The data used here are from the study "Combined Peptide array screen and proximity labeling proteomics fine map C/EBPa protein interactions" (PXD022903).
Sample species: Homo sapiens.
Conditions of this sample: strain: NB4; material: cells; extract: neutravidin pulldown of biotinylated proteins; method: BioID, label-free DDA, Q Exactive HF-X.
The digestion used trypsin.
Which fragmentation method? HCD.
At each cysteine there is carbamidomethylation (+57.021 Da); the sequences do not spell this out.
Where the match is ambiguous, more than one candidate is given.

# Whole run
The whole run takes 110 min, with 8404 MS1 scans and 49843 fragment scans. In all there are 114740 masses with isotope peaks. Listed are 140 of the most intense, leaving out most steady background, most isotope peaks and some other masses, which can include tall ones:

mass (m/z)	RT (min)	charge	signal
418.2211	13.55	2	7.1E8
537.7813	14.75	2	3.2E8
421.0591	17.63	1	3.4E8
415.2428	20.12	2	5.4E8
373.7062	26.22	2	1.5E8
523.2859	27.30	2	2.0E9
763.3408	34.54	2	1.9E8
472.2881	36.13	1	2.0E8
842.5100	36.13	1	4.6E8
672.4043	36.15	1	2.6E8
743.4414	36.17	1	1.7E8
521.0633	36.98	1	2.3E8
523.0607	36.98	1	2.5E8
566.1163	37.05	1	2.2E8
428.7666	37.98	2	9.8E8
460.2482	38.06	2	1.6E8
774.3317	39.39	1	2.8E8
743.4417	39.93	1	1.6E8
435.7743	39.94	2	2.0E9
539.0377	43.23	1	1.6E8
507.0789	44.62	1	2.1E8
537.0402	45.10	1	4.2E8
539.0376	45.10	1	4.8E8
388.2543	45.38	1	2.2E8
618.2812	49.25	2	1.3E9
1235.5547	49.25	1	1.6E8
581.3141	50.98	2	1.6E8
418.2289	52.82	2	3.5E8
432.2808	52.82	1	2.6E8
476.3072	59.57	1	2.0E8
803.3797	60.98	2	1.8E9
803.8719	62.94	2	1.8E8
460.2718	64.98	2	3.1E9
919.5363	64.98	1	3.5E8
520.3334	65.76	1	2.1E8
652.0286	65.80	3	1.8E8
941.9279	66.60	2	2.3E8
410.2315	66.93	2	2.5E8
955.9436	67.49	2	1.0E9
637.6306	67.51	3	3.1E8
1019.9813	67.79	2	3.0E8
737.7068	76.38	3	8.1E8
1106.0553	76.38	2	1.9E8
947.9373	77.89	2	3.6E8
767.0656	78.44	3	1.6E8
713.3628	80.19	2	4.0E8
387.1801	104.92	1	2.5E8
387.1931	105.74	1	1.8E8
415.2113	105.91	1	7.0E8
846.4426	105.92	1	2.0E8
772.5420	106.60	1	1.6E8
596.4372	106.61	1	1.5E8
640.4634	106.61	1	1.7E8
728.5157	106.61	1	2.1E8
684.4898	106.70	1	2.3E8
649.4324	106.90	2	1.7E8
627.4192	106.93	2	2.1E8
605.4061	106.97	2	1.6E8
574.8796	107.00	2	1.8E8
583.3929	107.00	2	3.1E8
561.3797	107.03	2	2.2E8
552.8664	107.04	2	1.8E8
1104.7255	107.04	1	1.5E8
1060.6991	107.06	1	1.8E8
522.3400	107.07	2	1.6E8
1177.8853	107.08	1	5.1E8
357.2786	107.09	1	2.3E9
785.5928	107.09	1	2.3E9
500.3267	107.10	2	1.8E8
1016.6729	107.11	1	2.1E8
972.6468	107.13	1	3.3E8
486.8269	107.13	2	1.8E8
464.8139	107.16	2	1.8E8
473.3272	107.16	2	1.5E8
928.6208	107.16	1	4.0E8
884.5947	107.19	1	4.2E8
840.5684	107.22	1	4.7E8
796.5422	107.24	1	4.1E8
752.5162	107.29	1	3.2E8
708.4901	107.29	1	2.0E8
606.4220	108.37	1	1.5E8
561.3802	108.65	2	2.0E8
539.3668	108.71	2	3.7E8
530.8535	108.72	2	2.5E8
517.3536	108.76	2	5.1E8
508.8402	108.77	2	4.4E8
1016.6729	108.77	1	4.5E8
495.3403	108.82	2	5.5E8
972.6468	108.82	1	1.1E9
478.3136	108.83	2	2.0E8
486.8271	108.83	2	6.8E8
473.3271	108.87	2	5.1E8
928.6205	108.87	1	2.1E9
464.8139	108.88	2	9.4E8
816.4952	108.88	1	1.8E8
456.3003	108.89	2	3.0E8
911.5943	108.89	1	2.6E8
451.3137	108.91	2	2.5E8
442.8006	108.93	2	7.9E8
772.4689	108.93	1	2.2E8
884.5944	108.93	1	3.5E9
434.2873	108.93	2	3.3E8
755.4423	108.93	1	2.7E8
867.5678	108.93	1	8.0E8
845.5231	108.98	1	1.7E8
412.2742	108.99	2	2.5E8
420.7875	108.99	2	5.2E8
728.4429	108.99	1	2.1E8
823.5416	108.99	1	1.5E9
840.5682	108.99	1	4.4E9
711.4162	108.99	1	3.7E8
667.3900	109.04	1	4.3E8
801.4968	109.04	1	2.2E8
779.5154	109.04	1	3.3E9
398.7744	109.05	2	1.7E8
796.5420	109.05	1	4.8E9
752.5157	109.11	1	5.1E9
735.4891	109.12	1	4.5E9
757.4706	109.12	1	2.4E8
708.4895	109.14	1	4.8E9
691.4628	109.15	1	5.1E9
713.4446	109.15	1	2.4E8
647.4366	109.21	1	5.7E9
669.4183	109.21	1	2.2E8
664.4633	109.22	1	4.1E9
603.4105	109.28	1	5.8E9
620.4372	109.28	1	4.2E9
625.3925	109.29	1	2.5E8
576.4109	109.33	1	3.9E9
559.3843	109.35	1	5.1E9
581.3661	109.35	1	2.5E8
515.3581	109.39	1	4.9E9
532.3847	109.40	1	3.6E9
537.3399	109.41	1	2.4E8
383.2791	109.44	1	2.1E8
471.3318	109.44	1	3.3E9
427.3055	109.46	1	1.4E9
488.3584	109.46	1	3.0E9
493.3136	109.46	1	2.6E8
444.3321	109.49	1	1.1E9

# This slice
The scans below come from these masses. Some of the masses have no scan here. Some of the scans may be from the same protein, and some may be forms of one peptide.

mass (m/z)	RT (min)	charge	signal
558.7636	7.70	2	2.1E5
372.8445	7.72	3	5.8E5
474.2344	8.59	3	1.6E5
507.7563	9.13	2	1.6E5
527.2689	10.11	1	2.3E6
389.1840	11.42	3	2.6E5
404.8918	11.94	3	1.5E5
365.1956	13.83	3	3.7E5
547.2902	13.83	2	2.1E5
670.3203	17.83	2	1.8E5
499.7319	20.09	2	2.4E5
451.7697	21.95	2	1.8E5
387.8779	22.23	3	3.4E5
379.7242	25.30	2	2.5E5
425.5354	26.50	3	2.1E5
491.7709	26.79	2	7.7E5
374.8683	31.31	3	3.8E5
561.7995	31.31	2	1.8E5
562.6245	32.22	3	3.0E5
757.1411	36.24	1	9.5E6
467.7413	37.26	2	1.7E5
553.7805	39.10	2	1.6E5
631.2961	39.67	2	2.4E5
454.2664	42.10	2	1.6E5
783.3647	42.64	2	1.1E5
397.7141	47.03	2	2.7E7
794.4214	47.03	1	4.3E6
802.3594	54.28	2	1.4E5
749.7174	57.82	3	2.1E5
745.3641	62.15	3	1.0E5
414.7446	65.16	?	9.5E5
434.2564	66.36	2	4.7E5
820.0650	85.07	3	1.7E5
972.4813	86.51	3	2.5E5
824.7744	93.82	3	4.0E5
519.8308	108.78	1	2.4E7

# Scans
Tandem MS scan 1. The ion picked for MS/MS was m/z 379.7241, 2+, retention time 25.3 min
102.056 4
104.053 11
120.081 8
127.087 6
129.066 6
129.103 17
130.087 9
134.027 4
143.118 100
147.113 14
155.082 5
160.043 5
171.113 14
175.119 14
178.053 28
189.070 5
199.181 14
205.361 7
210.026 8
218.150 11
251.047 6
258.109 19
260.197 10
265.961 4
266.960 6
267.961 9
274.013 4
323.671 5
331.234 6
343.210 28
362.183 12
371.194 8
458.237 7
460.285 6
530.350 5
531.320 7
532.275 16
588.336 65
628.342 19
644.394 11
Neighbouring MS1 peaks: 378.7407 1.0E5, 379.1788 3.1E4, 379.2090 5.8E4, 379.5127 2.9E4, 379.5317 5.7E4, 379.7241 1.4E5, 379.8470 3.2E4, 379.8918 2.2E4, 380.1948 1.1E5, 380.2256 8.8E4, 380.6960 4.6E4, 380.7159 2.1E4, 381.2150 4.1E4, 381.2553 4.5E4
Best candidate: GLGAEIAK, very strong, 99%
Protein: SUMO-activating enzyme subunit 1 (SAE1, Q9UBE0)
Peak annotations:
a2 143.118
y6 588.336
internal-GAE 258.109
y1-18 129.103
y1 147.113
b2 171.113
y2 218.150
y1-17 130.087
internal-LGAE 371.194
y5 531.320
internal-GA 129.066
y3 331.234
immonium E 102.056

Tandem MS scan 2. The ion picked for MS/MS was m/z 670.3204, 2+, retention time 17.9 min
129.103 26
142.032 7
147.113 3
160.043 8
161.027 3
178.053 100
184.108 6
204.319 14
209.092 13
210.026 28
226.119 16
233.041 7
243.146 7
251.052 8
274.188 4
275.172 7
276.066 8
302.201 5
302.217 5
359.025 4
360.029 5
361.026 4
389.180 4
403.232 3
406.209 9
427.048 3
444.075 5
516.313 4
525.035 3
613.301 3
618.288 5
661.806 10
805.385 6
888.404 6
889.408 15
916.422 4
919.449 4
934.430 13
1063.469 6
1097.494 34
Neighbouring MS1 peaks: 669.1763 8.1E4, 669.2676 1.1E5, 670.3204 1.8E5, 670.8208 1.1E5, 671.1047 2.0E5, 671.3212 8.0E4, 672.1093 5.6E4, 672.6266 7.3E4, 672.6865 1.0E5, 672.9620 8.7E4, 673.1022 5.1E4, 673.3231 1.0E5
Best candidate: NKYECELQGAK, very strong, 99%
Protein: Breast cancer metastasis-suppressor 1 (BRMS1, Q9HCU9)
Peak annotations:
y9 1097.494
y1-18 129.103
b2-17 226.119
y8 934.430
p-17^2+ 661.806
b3 406.209
y3 275.172
b2 243.146
y7 805.385
y5 516.313
y8-18 916.422
b3-17 389.180
y1 147.113
y4 403.232
y10^2+ 613.301

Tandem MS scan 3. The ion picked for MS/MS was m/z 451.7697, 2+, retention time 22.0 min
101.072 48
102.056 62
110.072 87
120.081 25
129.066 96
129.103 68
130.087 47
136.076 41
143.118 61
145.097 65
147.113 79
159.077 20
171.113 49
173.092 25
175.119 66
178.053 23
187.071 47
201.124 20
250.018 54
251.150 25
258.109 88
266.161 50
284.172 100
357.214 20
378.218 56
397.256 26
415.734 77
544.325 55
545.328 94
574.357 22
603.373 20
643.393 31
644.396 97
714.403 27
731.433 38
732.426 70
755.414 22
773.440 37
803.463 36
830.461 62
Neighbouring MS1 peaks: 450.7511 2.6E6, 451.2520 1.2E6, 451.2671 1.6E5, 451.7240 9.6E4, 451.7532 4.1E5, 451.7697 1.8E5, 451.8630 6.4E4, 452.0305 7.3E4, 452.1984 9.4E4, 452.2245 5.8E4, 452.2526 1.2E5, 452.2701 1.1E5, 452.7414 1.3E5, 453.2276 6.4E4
Best candidate: VASASLQVK, very strong, 99%
Protein: Bromodomain adjacent to zinc finger domain protein 2B (BAZ2B, Q9UIF8)
Peak annotations:
y1 147.113
y7 732.426
y1-18 129.103
a2 143.118
b2 171.113
immonium Q 101.072
y1-17 130.087
y8 803.463
y5 574.357
y3-17 357.214

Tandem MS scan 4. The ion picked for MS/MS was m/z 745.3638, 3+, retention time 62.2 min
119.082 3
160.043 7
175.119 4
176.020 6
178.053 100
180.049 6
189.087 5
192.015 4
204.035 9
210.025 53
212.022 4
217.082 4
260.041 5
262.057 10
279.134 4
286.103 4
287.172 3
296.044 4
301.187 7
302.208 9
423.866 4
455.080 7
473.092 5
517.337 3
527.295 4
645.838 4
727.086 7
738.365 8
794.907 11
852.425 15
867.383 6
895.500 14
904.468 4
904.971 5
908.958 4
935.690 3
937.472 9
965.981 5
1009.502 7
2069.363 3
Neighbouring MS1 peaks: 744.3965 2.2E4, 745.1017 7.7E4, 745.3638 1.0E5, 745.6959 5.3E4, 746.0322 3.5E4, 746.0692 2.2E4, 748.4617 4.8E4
Best candidate: DTSGGIDLGEEQHPLGTPTPGR, strong, 90%
Protein: Bromodomain adjacent to zinc finger domain protein 2B (BAZ2B, Q9UIF8)
Peak annotations:
y16^2+ 852.425
y9 895.500
y15^2+ 794.907
y18^2+ 937.472
y14^2+ 738.365
y20^2+ 1009.502
y19^2+ 965.981
a2 189.087
y1 175.119
y5 527.295
y17^2+ 908.958
b2 217.082
b3-18 286.103

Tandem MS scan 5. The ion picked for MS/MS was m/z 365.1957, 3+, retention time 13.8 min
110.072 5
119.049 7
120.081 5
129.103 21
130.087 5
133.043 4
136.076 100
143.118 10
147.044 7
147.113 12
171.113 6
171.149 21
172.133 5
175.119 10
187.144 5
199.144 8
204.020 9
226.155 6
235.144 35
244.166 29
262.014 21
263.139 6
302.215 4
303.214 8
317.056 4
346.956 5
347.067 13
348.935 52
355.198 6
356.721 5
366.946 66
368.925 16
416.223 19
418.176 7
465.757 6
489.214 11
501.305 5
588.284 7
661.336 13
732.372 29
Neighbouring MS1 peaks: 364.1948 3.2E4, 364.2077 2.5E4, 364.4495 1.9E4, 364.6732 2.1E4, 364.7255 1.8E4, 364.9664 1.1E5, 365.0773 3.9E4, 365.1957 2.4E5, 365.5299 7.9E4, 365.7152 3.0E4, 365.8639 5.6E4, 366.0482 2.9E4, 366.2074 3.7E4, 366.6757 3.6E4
Best candidate: YVVACKEPK, very strong, 99%
Protein: SAGA-associated factor 29 (SGF29, Q96ES7)
Peak annotations:
immonium Y 136.076
a2 235.144
y6 732.372
y2 244.166
internal-VV-28 171.149
y1-18 129.103
y7^2+ 416.223
y5 661.336
y1 147.113
internal-ACKE 489.214
internal-VA-28 143.118
internal-VV 199.144
internal-CKE 418.176
y8^2+ 465.757
y3-18 355.198
y2-18 226.155
b2 263.139
internal-VA 171.113
y1-17 130.087
y4 501.305
immonium C(cam) 133.043

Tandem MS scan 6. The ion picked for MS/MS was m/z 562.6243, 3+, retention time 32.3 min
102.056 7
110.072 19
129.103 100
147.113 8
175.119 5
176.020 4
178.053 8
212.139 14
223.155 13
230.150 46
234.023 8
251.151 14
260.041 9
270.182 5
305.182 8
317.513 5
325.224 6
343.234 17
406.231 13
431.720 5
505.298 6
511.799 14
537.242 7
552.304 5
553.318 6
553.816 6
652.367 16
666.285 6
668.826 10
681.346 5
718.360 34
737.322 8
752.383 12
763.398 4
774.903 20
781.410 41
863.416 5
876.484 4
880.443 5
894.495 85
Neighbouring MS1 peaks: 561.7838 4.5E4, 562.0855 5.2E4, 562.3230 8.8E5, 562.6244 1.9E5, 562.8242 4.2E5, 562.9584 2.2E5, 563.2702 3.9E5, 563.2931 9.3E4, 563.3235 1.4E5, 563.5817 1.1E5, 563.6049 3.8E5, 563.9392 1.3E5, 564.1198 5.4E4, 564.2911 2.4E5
Best candidate: HLVQSYRPCGALER, strong, 90%
Protein: Zinc finger protein Gfi-1 (GFI1, Q99684)
Peak annotations:
y12^2+ 718.360
y13^2+ 774.903
immonium H 110.072
b2 251.151
a2 223.155
y11^2+ 668.826
immonium E 102.056
y1 175.119
Probable second peptide in the scan: TKIEFVTGTK/2 at m/z 562.32, with y1 147.113, b2 230.150, y3 305.182, b3 343.234, y4 406.231, y5 505.298, y6 652.367, y7 781.410, b8 876.484, y8 894.495

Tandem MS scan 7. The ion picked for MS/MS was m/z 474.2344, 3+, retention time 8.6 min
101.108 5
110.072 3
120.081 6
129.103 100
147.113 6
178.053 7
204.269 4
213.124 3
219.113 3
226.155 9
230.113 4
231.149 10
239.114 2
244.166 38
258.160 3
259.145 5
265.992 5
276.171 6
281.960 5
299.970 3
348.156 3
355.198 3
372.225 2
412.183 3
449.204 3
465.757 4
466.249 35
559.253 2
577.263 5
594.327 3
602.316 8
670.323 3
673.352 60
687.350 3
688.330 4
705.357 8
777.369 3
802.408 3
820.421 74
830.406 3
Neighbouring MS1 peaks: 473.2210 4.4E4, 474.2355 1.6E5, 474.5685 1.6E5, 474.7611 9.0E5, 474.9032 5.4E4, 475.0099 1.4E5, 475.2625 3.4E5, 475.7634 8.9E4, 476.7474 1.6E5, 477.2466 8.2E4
Best candidate: THTGEKPYVCTK, strong, 90%
Protein: Zinc finger and SCAN domain-containing protein 21 (ZSCAN21, Q9Y5A6)
Peak annotations:
y1-18 129.103
y1 147.113
immonium K 101.108
b8-17^2+ 449.204
y5 670.323
immonium H 110.072
b2 239.114
Probable second peptide in the scan: KFAETQPK/2 at m/z 474.76, with y2 244.166, b2 276.171, y3 372.225, y5 602.316, y6 673.352, b6 705.357, b7 802.408, y7 820.421

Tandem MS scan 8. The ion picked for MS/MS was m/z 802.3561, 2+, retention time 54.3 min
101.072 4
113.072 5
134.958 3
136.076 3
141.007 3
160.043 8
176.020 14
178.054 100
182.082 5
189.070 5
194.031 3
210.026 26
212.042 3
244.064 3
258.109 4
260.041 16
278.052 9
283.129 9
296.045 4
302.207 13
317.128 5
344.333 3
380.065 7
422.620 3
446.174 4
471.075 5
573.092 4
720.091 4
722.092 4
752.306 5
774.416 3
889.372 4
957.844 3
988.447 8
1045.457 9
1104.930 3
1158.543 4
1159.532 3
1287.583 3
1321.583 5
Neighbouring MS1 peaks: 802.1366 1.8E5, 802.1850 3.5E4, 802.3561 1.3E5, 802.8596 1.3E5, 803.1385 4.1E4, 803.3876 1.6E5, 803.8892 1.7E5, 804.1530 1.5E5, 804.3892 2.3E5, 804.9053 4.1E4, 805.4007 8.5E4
Best candidate: not identified

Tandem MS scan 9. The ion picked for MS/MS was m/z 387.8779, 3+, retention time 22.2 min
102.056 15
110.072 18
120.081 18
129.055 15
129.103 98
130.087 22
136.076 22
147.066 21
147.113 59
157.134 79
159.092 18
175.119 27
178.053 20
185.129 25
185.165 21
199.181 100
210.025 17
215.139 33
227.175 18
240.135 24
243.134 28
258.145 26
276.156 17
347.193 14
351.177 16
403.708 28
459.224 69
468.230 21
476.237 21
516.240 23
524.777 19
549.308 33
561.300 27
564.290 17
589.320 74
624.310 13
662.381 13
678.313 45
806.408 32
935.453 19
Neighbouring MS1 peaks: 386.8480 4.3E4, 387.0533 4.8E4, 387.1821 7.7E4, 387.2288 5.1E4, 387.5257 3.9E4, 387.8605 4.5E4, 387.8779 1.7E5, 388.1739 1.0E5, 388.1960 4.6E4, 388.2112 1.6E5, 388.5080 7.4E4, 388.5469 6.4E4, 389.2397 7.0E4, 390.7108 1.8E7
Best candidate: LIEKECLEK, very strong, 99%
Protein: SURP and G-patch domain-containing protein 2 (SUGP2, Q8IX01)
Peak annotations:
a2 199.181
y1-18 129.103
y7-18^2+ 459.224
y1 147.113
y5 678.313
y6 806.408
y6^2+ 403.708
y2-18 258.145
y1-17 130.087
y7^2+ 468.230
y7 935.453
y8^2+ 524.777
b2 227.175
y2 276.156
immonium E 102.056

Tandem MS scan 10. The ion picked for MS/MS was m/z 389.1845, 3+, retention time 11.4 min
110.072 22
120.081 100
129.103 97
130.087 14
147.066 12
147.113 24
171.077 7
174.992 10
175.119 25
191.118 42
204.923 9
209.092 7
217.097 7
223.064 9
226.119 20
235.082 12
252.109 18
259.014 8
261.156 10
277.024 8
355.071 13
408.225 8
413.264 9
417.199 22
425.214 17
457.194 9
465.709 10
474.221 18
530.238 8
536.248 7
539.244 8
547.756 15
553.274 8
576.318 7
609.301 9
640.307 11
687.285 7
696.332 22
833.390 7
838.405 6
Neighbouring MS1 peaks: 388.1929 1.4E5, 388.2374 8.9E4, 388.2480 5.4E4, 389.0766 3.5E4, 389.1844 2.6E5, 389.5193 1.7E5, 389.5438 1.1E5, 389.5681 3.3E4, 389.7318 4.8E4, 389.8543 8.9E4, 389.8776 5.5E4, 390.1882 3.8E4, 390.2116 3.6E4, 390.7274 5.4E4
Best candidate: AFNHSSNFNK, very strong, 99%
Protein: Zinc finger and SCAN domain-containing protein 21 (ZSCAN21, Q9Y5A6)
Peak annotations:
immonium F 120.081
y1-18 129.103
a2 191.118
y1 147.113
immonium H 110.072
y7^2+ 417.199
y6 696.332
internal-NH 252.109
y8^2+ 474.221
y9^2+ 547.756
y1-17 130.087
y8-17^2+ 465.709
y2 261.156
y5 609.301
y3 408.225
y7 833.390
Probable second peptide in the scan: VKTPTSQSYR/3 at m/z 389.54, with y1 175.119, y3 425.214, y4 553.274, y5 640.307, y7 838.405

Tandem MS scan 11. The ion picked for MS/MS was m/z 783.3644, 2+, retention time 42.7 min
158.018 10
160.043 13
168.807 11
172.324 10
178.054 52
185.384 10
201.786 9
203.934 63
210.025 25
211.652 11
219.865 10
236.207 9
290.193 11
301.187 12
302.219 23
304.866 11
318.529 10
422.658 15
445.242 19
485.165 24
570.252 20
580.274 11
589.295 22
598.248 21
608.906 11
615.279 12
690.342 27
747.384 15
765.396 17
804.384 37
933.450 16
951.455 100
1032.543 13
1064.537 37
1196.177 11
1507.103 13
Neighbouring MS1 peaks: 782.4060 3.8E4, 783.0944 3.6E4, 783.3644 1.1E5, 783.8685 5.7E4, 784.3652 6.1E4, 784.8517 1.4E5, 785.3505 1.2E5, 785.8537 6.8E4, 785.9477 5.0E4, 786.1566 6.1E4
Best candidate: ADSNNLFNTGSSGPGK, strong, 90%
Protein: Bromodomain adjacent to zinc finger domain protein 2B (BAZ2B, Q9UIF8)
Peak annotations:
y10 951.455
y9 804.384
y11 1064.537
y8 690.342
b5-17 485.165
y7 589.295
b6-17 598.248
y5 445.242
y10-18 933.450
b6 615.279
y3 301.187

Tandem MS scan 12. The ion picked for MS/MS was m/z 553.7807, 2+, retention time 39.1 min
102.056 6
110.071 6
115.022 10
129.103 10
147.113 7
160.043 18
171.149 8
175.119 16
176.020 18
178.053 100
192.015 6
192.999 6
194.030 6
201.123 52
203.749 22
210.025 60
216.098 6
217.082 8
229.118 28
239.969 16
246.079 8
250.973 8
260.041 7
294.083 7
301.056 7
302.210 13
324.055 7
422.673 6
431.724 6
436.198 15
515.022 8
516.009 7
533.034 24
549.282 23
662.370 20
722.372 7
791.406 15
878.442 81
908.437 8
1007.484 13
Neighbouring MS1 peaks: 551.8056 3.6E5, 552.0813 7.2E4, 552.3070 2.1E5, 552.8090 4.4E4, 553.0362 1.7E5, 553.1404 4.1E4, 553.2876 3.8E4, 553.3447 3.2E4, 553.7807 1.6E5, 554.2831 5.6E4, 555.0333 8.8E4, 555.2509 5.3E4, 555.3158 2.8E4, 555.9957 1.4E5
Best candidate: VESELLCTR, very strong, 99%
Protein: Zinc finger protein Gfi-1 (GFI1, Q99684)
Peak annotations:
y7 878.442
a2 201.123
b2 229.118
y4 549.282
y5 662.370
y1 175.119
y6 791.406
y3 436.198
y8 1007.484
immonium E 102.056

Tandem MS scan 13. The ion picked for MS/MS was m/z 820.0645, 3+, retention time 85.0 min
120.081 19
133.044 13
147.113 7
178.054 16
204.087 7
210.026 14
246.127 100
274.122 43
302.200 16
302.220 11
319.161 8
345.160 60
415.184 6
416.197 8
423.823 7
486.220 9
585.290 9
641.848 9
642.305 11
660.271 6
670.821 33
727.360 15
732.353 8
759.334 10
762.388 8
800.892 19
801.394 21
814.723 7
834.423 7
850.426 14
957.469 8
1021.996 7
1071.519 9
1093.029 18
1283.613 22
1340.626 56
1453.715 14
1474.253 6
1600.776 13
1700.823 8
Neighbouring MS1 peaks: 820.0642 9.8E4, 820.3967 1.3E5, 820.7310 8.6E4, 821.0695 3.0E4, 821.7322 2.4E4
Best candidate: CLAAEDVVFIGPDTHAIQAMGDK, very strong, 99%
Protein: Propionyl-CoA carboxylase alpha chain, mitochondrial (PCCA, P05165)
Peak annotations:
a2 246.127
b3 345.160
y13 1340.626
b2 274.122
y13^2+ 670.821
y12 1283.613
y15^2+ isotope 801.394
immonium F 120.081
y15^2+ 800.892
y21^2+ 1093.029
y14^2+ 727.360
y14 1453.715
y16^2+ 850.426
a1 133.044
y15 1600.776
y12^2+ 642.305
b7 759.334
y10 1071.519
y18^2+ 957.469
y3 319.161
b4 416.197
y7 762.388
y1 147.113
y19^2+ 1021.996
internal-AEDV 415.184
b6 660.271

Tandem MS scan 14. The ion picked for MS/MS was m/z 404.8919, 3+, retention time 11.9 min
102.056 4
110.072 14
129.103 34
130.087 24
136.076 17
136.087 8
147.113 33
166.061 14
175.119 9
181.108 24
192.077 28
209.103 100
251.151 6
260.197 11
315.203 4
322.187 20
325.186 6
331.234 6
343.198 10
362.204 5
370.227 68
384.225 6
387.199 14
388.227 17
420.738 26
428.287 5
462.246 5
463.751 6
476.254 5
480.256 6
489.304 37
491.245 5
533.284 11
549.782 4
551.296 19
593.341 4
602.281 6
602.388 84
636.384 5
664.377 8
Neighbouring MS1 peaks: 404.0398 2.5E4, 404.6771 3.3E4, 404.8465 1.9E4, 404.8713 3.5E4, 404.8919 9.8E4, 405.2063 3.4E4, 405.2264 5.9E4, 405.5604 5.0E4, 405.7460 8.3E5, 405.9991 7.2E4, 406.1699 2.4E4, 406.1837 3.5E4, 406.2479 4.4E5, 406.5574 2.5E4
Best candidate: GTKPPLQEAGSK, strong, 90%
Protein: Zinc finger and SCAN domain-containing protein 21 (ZSCAN21, Q9Y5A6)
Peak annotations:
y1-18 129.103
y1 147.113
y1-17 130.087
y6-17 602.281
y9^2+ 463.751
b4 384.225
y5 491.245
y4 362.204
immonium E 102.056
Probable second peptide in the scan: AHLGTALK/2 at m/z 405.75, with b2 209.103, y2 260.197, b3 322.187, y3 331.234, b5 480.256, y5 489.304, b6 551.296, y6 602.388, b7 664.377

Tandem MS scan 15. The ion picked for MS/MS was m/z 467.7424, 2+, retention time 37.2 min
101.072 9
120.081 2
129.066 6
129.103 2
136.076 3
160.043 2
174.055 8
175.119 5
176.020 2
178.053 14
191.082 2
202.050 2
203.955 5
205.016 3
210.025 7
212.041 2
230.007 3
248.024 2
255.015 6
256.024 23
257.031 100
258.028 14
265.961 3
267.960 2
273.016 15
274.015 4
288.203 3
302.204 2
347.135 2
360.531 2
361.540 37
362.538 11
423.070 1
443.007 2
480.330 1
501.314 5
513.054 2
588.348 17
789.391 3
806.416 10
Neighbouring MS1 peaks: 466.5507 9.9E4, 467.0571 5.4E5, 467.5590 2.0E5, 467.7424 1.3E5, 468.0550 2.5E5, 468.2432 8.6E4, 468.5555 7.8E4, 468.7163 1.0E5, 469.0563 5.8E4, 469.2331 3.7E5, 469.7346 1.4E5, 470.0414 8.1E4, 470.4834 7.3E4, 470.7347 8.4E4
Best candidate: QM[Oxidation]AVGSGLR, strong, 85% / QQM[Oxidation]KDIR, very weak, 5%
Protein: E3 ubiquitin-protein ligase makorin-3 (MKRN3, Q13064)
Peak annotations (top candidate):
y6 588.348
y8 806.416
a1 101.072
y1 175.119
y8-17 789.391
y2 288.203
b3 347.135

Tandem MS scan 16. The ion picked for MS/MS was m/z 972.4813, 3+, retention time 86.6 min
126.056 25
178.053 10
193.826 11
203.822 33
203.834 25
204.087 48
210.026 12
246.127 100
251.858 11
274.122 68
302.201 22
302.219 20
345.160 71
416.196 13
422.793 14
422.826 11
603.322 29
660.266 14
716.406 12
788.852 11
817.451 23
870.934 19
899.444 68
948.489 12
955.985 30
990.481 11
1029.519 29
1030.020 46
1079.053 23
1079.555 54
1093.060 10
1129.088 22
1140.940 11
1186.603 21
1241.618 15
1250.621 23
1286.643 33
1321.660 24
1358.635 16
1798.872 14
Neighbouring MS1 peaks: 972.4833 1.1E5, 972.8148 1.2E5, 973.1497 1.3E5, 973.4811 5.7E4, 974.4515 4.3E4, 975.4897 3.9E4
Compared with scan 13, the neutral mass is about 457.25 Da heavier. The peaks in common include that scan's b2, b3, b4 and b6. Moved by the same mass, divided by the ion's charge: scan 13's y12^2+ to 870.934 (y16^2+ here), y13^2+ to 899.444 (y17^2+ here), y14^2+ to 955.985 (y18^2+ here), y15^2+ to 1029.519 (y19^2+ here), y16^2+ to 1079.053 (y20^2+ here).
Best candidate: CLAAEDVVFIGPDTHAIQAMGDKIESK, strong, 90%
Protein: Propionyl-CoA carboxylase alpha chain, mitochondrial (PCCA, P05165)
Peak annotations:
a2 246.127
b3 345.160
y17^2+ 899.444
b2 274.122
y20^2+ isotope 1079.555
y19^2+ isotope 1030.020
y18^2+ 955.985
y19^2+ 1029.519
y25^2+ 1321.660
y23^2+ 1250.621
y20^2+ 1079.053
y16^2+ 870.934
y23-18^2+ 1241.618
b6 660.266
b4 416.196

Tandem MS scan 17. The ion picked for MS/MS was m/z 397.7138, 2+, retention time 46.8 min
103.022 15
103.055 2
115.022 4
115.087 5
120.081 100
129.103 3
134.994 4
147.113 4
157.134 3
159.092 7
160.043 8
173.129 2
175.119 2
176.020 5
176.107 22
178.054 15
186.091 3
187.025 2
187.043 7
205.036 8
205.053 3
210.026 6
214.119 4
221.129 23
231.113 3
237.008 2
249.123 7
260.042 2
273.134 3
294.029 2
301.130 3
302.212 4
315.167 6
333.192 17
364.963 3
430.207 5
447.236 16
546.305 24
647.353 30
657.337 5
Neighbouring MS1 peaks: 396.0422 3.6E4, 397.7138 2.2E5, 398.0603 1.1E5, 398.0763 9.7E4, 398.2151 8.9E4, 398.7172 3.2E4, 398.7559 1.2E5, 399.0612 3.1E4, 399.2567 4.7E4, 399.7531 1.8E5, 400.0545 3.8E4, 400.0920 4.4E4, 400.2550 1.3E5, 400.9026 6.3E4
Best candidate: TFVNGTR, strong, 90%
Protein: Unconventional myosin-VIIa (MYO7A, Q13402)
Peak annotations:
immonium F 120.081
y5 546.305
a2 221.129
y3 333.192
y4 447.236
b2 249.123
y4-17 430.207
internal-VN 214.119
b2-18 231.113
y1 175.119

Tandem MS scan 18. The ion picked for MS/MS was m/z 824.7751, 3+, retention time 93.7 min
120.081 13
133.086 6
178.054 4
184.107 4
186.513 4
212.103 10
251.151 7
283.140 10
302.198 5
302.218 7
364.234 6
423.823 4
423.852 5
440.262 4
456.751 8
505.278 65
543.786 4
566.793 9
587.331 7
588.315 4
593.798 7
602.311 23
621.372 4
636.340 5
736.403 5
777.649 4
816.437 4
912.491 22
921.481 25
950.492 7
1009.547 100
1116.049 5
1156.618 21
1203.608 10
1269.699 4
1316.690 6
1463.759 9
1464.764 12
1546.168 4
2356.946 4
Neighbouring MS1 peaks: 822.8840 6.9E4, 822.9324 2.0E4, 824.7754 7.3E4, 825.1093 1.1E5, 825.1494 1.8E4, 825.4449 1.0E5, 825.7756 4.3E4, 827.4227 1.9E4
Best candidate: LHLSGIDANPNALFPPVEFPAPR, very strong, 99%
Protein: Fatty acid synthase (FASN, P49327)
Peak annotations:
y9 1009.547
y9^2+ 505.278
b9 921.481
b12^2+ 602.311
y8 912.491
y10 1156.618
immonium F 120.081
b14 isotope 1464.764
internal-NP 212.103
b12 1203.608
internal-ANP 283.140
b11^2+ 566.793
b14 1463.759
y8^2+ 456.751
b12-17^2+ 593.798
b2 251.151
y5 587.331
b13 1316.690
b3 364.234
b7 736.403
y11 1269.699
y4 440.262
internal-NP-28 184.107
b6 621.372

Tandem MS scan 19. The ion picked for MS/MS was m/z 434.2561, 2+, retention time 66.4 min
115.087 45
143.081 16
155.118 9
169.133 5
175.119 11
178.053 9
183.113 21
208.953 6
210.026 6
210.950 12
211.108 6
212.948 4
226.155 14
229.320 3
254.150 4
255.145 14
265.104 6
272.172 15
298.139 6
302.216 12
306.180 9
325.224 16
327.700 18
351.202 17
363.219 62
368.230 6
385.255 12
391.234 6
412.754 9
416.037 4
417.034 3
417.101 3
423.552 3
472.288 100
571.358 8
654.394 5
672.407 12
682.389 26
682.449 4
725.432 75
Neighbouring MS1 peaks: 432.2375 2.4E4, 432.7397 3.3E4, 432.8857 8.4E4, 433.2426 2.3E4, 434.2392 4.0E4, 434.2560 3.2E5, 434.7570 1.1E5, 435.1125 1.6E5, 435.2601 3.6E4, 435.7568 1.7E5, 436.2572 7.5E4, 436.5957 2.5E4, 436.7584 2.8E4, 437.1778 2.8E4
Best candidate: [Gln->pyro-Glu]-QVSKGLPR, moderate, 80%
Protein: Conserved oligomeric Golgi complex subunit 7 (COG7, P83436), if the peptide is right
Peak annotations:
a2 183.113
y2 272.172
y2-17 255.145
y3 385.255
y1 175.119
y3-17 368.230
b2 211.108
b3 298.139

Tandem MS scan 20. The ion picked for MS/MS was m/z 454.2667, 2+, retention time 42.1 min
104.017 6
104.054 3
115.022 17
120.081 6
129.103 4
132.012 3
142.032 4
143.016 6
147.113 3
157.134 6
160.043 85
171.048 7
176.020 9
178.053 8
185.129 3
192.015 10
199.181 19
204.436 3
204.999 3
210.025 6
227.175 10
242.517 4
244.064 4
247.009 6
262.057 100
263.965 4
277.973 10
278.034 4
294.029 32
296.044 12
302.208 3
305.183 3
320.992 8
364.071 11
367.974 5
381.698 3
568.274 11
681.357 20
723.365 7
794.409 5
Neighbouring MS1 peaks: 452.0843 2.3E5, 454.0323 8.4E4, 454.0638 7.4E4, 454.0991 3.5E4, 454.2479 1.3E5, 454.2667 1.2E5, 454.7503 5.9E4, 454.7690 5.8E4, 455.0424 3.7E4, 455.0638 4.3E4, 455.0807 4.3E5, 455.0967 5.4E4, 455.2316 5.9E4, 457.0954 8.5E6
Best candidate: LLLGGGSYK, strong, 90%
Protein: Zinc finger protein Gfi-1 (GFI1, Q99684)
Peak annotations:
y7 681.357
a2 199.181
y6 568.274
b2 227.175
y1-18 129.103
y1 147.113

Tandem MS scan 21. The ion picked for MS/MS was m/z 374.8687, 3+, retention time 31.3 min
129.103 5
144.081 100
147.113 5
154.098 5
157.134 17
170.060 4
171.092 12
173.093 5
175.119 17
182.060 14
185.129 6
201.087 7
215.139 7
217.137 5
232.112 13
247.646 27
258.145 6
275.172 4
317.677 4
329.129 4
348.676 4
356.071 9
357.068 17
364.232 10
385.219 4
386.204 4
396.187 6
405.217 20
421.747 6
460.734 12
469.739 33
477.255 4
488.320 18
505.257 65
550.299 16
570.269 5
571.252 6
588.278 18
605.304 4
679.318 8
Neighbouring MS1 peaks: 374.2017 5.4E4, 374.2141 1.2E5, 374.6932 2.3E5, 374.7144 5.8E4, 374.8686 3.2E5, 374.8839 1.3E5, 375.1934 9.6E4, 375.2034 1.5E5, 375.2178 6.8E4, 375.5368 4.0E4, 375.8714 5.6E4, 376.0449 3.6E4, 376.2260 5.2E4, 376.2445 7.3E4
Best candidate: LAELSDYRR, very strong, 99%
Protein: RNA-binding protein 14 (RBM14, Q96PK6)
Peak annotations:
y8^2+ 505.257
y7^2+ 469.739
y3^2+ 247.646
y6^2+ 405.217
y1 175.119
a2 157.134
y7-18^2+ 460.734
y5-17 679.318
b2 185.129
y5^2+ 348.676
y3-17 477.255

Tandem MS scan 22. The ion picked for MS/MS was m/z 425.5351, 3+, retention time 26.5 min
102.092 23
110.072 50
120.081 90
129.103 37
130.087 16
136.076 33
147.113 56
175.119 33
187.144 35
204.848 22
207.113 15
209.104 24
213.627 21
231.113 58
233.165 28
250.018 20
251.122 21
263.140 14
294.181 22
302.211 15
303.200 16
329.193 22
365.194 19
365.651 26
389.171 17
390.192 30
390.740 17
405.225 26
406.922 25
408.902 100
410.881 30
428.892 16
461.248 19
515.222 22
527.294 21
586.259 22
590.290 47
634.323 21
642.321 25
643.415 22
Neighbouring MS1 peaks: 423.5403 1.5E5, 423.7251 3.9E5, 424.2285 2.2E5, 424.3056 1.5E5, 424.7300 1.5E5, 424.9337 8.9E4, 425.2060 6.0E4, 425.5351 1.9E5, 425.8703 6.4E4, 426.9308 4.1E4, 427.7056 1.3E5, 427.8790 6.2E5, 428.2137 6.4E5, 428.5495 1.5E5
Best candidate: QFGYHDTPGPR, very strong, 99%
Protein: Zinc finger and SCAN domain-containing protein 21 (ZSCAN21, Q9Y5A6)
Peak annotations:
immonium F 120.081
immonium H 110.072
immonium Y 136.076
y1 175.119
y7^2+ 390.192
b6-18^2+ 365.651
y6 642.321
y3 329.193
y5 527.294
y4^2+ 213.627

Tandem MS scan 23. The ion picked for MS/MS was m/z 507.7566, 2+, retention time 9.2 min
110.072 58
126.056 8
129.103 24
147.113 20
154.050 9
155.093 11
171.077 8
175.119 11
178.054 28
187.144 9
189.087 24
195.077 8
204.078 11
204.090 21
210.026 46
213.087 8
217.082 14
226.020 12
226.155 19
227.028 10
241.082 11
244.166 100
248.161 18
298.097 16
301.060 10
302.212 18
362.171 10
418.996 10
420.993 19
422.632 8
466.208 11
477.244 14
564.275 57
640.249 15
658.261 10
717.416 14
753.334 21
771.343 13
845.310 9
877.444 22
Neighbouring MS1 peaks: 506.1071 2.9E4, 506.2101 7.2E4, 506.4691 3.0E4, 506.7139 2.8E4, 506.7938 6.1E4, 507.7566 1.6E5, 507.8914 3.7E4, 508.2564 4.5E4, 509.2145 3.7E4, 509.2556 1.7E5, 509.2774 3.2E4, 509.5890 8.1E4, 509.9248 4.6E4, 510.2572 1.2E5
Best candidate: HCTASTLPK, very strong, 99%
Protein: Cytoskeleton-associated protein 5 (CKAP5, Q14008)
Peak annotations:
y2 244.166
immonium H 110.072
y1-18 129.103
y8 877.444
b7-18 753.334
y1 147.113
y2-18 226.155
b2 298.097
b6-18 640.249
y7 717.416
b7 771.343
b6 658.261

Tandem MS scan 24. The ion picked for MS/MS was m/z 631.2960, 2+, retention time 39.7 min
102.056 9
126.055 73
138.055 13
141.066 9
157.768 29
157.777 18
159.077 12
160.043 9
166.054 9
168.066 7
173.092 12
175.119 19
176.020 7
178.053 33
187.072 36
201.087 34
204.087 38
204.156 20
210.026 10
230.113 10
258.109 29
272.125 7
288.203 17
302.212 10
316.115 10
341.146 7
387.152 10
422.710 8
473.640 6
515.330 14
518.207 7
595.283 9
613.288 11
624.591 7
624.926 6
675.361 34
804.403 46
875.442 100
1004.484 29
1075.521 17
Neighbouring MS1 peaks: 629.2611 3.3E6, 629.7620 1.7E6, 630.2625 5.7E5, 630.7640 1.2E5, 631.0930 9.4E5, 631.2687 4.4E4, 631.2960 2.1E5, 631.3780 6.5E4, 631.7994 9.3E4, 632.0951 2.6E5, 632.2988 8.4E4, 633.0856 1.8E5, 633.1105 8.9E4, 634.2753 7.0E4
Best candidate: ADAEAECNILR, very strong, 99%
Protein: SAGA-associated factor 29 (SGF29, Q96ES7)
Peak annotations:
y7 875.442
y6 804.403
b2 187.072
y5 675.361
internal-AE 201.087
b3 258.109
y8 1004.484
y1 175.119
y2 288.203
y9 1075.521
y4 515.330
internal-AE-28 173.092
a2 159.077
b4 387.152
internal-DAE 316.115
a3 230.113
immonium E 102.056
internal-AEA 272.125

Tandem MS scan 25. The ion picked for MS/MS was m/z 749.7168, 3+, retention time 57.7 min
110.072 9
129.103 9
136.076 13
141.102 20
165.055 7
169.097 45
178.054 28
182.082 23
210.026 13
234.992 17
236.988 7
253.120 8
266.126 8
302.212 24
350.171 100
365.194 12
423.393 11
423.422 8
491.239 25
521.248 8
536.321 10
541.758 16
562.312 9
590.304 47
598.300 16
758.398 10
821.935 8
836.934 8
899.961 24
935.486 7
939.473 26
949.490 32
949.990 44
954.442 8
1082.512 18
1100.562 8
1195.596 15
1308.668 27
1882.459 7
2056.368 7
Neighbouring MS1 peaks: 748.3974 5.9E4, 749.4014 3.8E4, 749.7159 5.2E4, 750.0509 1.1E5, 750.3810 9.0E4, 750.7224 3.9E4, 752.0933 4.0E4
Best candidate: VLSHVNSGCQLLPQHQVPAY, strong, 90%
Protein: Transcription factor JunD (JUND, P17535)
Peak annotations:
y3 350.171
internal-PQHQV 590.304
internal-PA 169.097
b17^2+ isotope 949.990
b17^2+ 949.490
b12 1308.668
y8 939.473
internal-PQHQ 491.239
b16^2+ 899.961
y1 182.082
internal-PA-28 141.102
b10 1082.512
b10^2+ 541.758
b11^2+ 598.300
b11 1195.596
immonium Y 136.076
internal-HQV 365.194
b5 536.321
b14-18^2+ 758.398
immonium H 110.072
y2 253.120
b9 954.442
internal-QH 266.126

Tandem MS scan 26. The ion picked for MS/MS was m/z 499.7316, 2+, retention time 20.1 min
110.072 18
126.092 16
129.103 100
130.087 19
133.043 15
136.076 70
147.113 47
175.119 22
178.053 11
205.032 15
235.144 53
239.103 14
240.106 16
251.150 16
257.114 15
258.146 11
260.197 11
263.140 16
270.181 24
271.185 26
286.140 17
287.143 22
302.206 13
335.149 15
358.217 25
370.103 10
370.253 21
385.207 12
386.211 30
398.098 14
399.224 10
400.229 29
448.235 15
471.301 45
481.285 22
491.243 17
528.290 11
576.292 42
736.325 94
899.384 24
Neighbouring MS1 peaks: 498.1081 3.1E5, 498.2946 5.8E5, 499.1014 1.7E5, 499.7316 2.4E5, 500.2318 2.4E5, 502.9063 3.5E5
Best candidate: VYCQICR, very strong, 99%
Protein: Bromodomain adjacent to zinc finger domain protein 2B (BAZ2B, Q9UIF8)
Peak annotations:
y5 736.325
immonium Y 136.076
a2 235.144
y4 576.292
y6 899.384
y1 175.119
b2 263.140
immonium C(cam) 133.043
y3 448.235
y2 335.149

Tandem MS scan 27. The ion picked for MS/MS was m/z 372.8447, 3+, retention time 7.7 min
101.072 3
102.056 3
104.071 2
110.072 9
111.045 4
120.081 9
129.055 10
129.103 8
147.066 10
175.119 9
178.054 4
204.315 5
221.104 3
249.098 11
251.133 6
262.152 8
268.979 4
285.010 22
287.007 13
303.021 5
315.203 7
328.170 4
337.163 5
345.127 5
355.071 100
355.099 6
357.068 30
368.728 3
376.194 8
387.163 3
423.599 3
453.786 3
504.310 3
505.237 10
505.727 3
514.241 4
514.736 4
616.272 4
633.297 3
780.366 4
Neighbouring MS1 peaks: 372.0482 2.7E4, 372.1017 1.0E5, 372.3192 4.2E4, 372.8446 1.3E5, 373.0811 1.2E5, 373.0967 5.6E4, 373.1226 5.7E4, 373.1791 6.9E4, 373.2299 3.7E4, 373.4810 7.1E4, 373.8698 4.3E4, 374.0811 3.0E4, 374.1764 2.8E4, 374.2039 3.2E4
Best candidate: AQHFQENSR, very strong, 99%
Protein: Propionyl-CoA carboxylase alpha chain, mitochondrial (PCCA, P05165)
Peak annotations:
y4 505.237
immonium F 120.081
immonium H 110.072
y1 175.119
y3 376.194
y2 262.152
b3 337.163
y6 780.366
y5-17 616.272
y8-18^2+ 514.241
y8-17^2+ 514.736
immonium E 102.056
y5 633.297
immonium Q 101.072

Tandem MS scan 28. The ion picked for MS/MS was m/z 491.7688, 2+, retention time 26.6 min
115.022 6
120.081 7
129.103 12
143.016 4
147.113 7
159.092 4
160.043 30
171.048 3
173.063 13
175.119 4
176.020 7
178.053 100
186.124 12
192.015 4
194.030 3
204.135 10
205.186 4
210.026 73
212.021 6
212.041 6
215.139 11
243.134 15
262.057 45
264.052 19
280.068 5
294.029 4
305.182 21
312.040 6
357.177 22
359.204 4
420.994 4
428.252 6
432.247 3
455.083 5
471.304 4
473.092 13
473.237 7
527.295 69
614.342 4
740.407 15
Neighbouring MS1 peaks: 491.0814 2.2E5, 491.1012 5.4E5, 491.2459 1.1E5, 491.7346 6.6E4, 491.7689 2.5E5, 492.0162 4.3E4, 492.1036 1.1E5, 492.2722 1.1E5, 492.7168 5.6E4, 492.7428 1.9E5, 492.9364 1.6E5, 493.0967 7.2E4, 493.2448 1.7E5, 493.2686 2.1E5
Best candidate: LENVPAPSR, very strong, 99%
Protein: Zinc finger protein Gfi-1 (GFI1, Q99684)
Peak annotations:
y5 527.295
b3 357.177
y7 740.407
b2 243.134
a2 215.139
y1 175.119
y3 359.204

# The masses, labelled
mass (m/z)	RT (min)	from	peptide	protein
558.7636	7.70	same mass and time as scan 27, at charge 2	AQHFQENSR	PCCA
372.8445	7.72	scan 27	AQHFQENSR	PCCA
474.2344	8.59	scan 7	THTGEKPYVCTK	ZSCAN21
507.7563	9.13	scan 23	HCTASTLPK	CKAP5
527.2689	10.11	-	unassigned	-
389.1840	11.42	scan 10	AFNHSSNFNK	ZSCAN21
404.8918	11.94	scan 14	GTKPPLQEAGSK	ZSCAN21
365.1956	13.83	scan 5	YVVACKEPK	SGF29
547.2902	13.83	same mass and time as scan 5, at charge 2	YVVACKEPK	SGF29
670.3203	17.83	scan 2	NKYECELQGAK	BRMS1
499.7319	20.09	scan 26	VYCQICR	BAZ2B
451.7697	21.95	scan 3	VASASLQVK	BAZ2B
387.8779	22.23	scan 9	LIEKECLEK	SUGP2
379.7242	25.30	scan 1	GLGAEIAK	SAE1
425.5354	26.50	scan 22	QFGYHDTPGPR	ZSCAN21
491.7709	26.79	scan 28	LENVPAPSR	GFI1
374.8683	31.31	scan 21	LAELSDYRR	RBM14
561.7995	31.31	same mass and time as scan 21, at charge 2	LAELSDYRR	RBM14
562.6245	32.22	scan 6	HLVQSYRPCGALER	GFI1
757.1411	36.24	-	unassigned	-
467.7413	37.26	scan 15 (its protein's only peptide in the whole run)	QM[Oxidation]AVGSGLR	MKRN3 (rests on one peptide)
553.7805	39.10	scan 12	VESELLCTR	GFI1
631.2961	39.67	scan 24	ADAEAECNILR	SGF29
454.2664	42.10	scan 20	LLLGGGSYK	GFI1
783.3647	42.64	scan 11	ADSNNLFNTGSSGPGK	BAZ2B
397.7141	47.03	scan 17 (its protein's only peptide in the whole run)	TFVNGTR	MYO7A (rests on one peptide)
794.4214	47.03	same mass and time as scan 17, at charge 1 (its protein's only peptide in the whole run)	TFVNGTR	MYO7A (rests on one peptide)
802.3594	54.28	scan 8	unassigned	-
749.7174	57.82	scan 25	VLSHVNSGCQLLPQHQVPAY	JUND
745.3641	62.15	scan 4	DTSGGIDLGEEQHPLGTPTPGR	BAZ2B
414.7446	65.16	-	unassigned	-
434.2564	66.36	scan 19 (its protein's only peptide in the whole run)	[Gln->pyro-Glu]-QVSKGLPR (uncertain)	COG7, if the peptide is right (rests on one peptide)
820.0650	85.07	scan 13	CLAAEDVVFIGPDTHAIQAMGDK	PCCA
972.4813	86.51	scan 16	CLAAEDVVFIGPDTHAIQAMGDKIESK	PCCA
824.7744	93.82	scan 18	LHLSGIDANPNALFPPVEFPAPR	FASN
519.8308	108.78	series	probably an ethoxylated polymer, one of a series with steps of C2H4O	-

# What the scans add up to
- Scans 3, 4, 11 and 26: 4 peptides of Bromodomain adjacent to zinc finger domain protein 2B (BAZ2B, Q9UIF8). These scans cover residues 1267-1288, 1523-1538, 1810-1818 and 1932-1938 of its 2168 residues.
- Scans 5 and 24: 2 peptides of SAGA-associated factor 29 (SGF29, Q96ES7). These scans cover residues 68-78 and 283-291 of its 293 residues.
- Scans 6, 12, 20 and 28: 4 peptides of Zinc finger protein Gfi-1 (GFI1, Q99684). These scans cover residues 29-37, 134-147 and 239-256 of its 422 residues.
- Scans 7, 10, 14 and 22: 4 peptides of Zinc finger and SCAN domain-containing protein 21 (ZSCAN21, Q9Y5A6). These scans cover residues 50-60, 249-260, 298-309 and 424-433 of its 473 residues.
- Scans 13, 16 and 27: 3 peptides of Propionyl-CoA carboxylase alpha chain, mitochondrial (PCCA, P05165). These scans cover residues 155-181 and 540-548 of its 728 residues.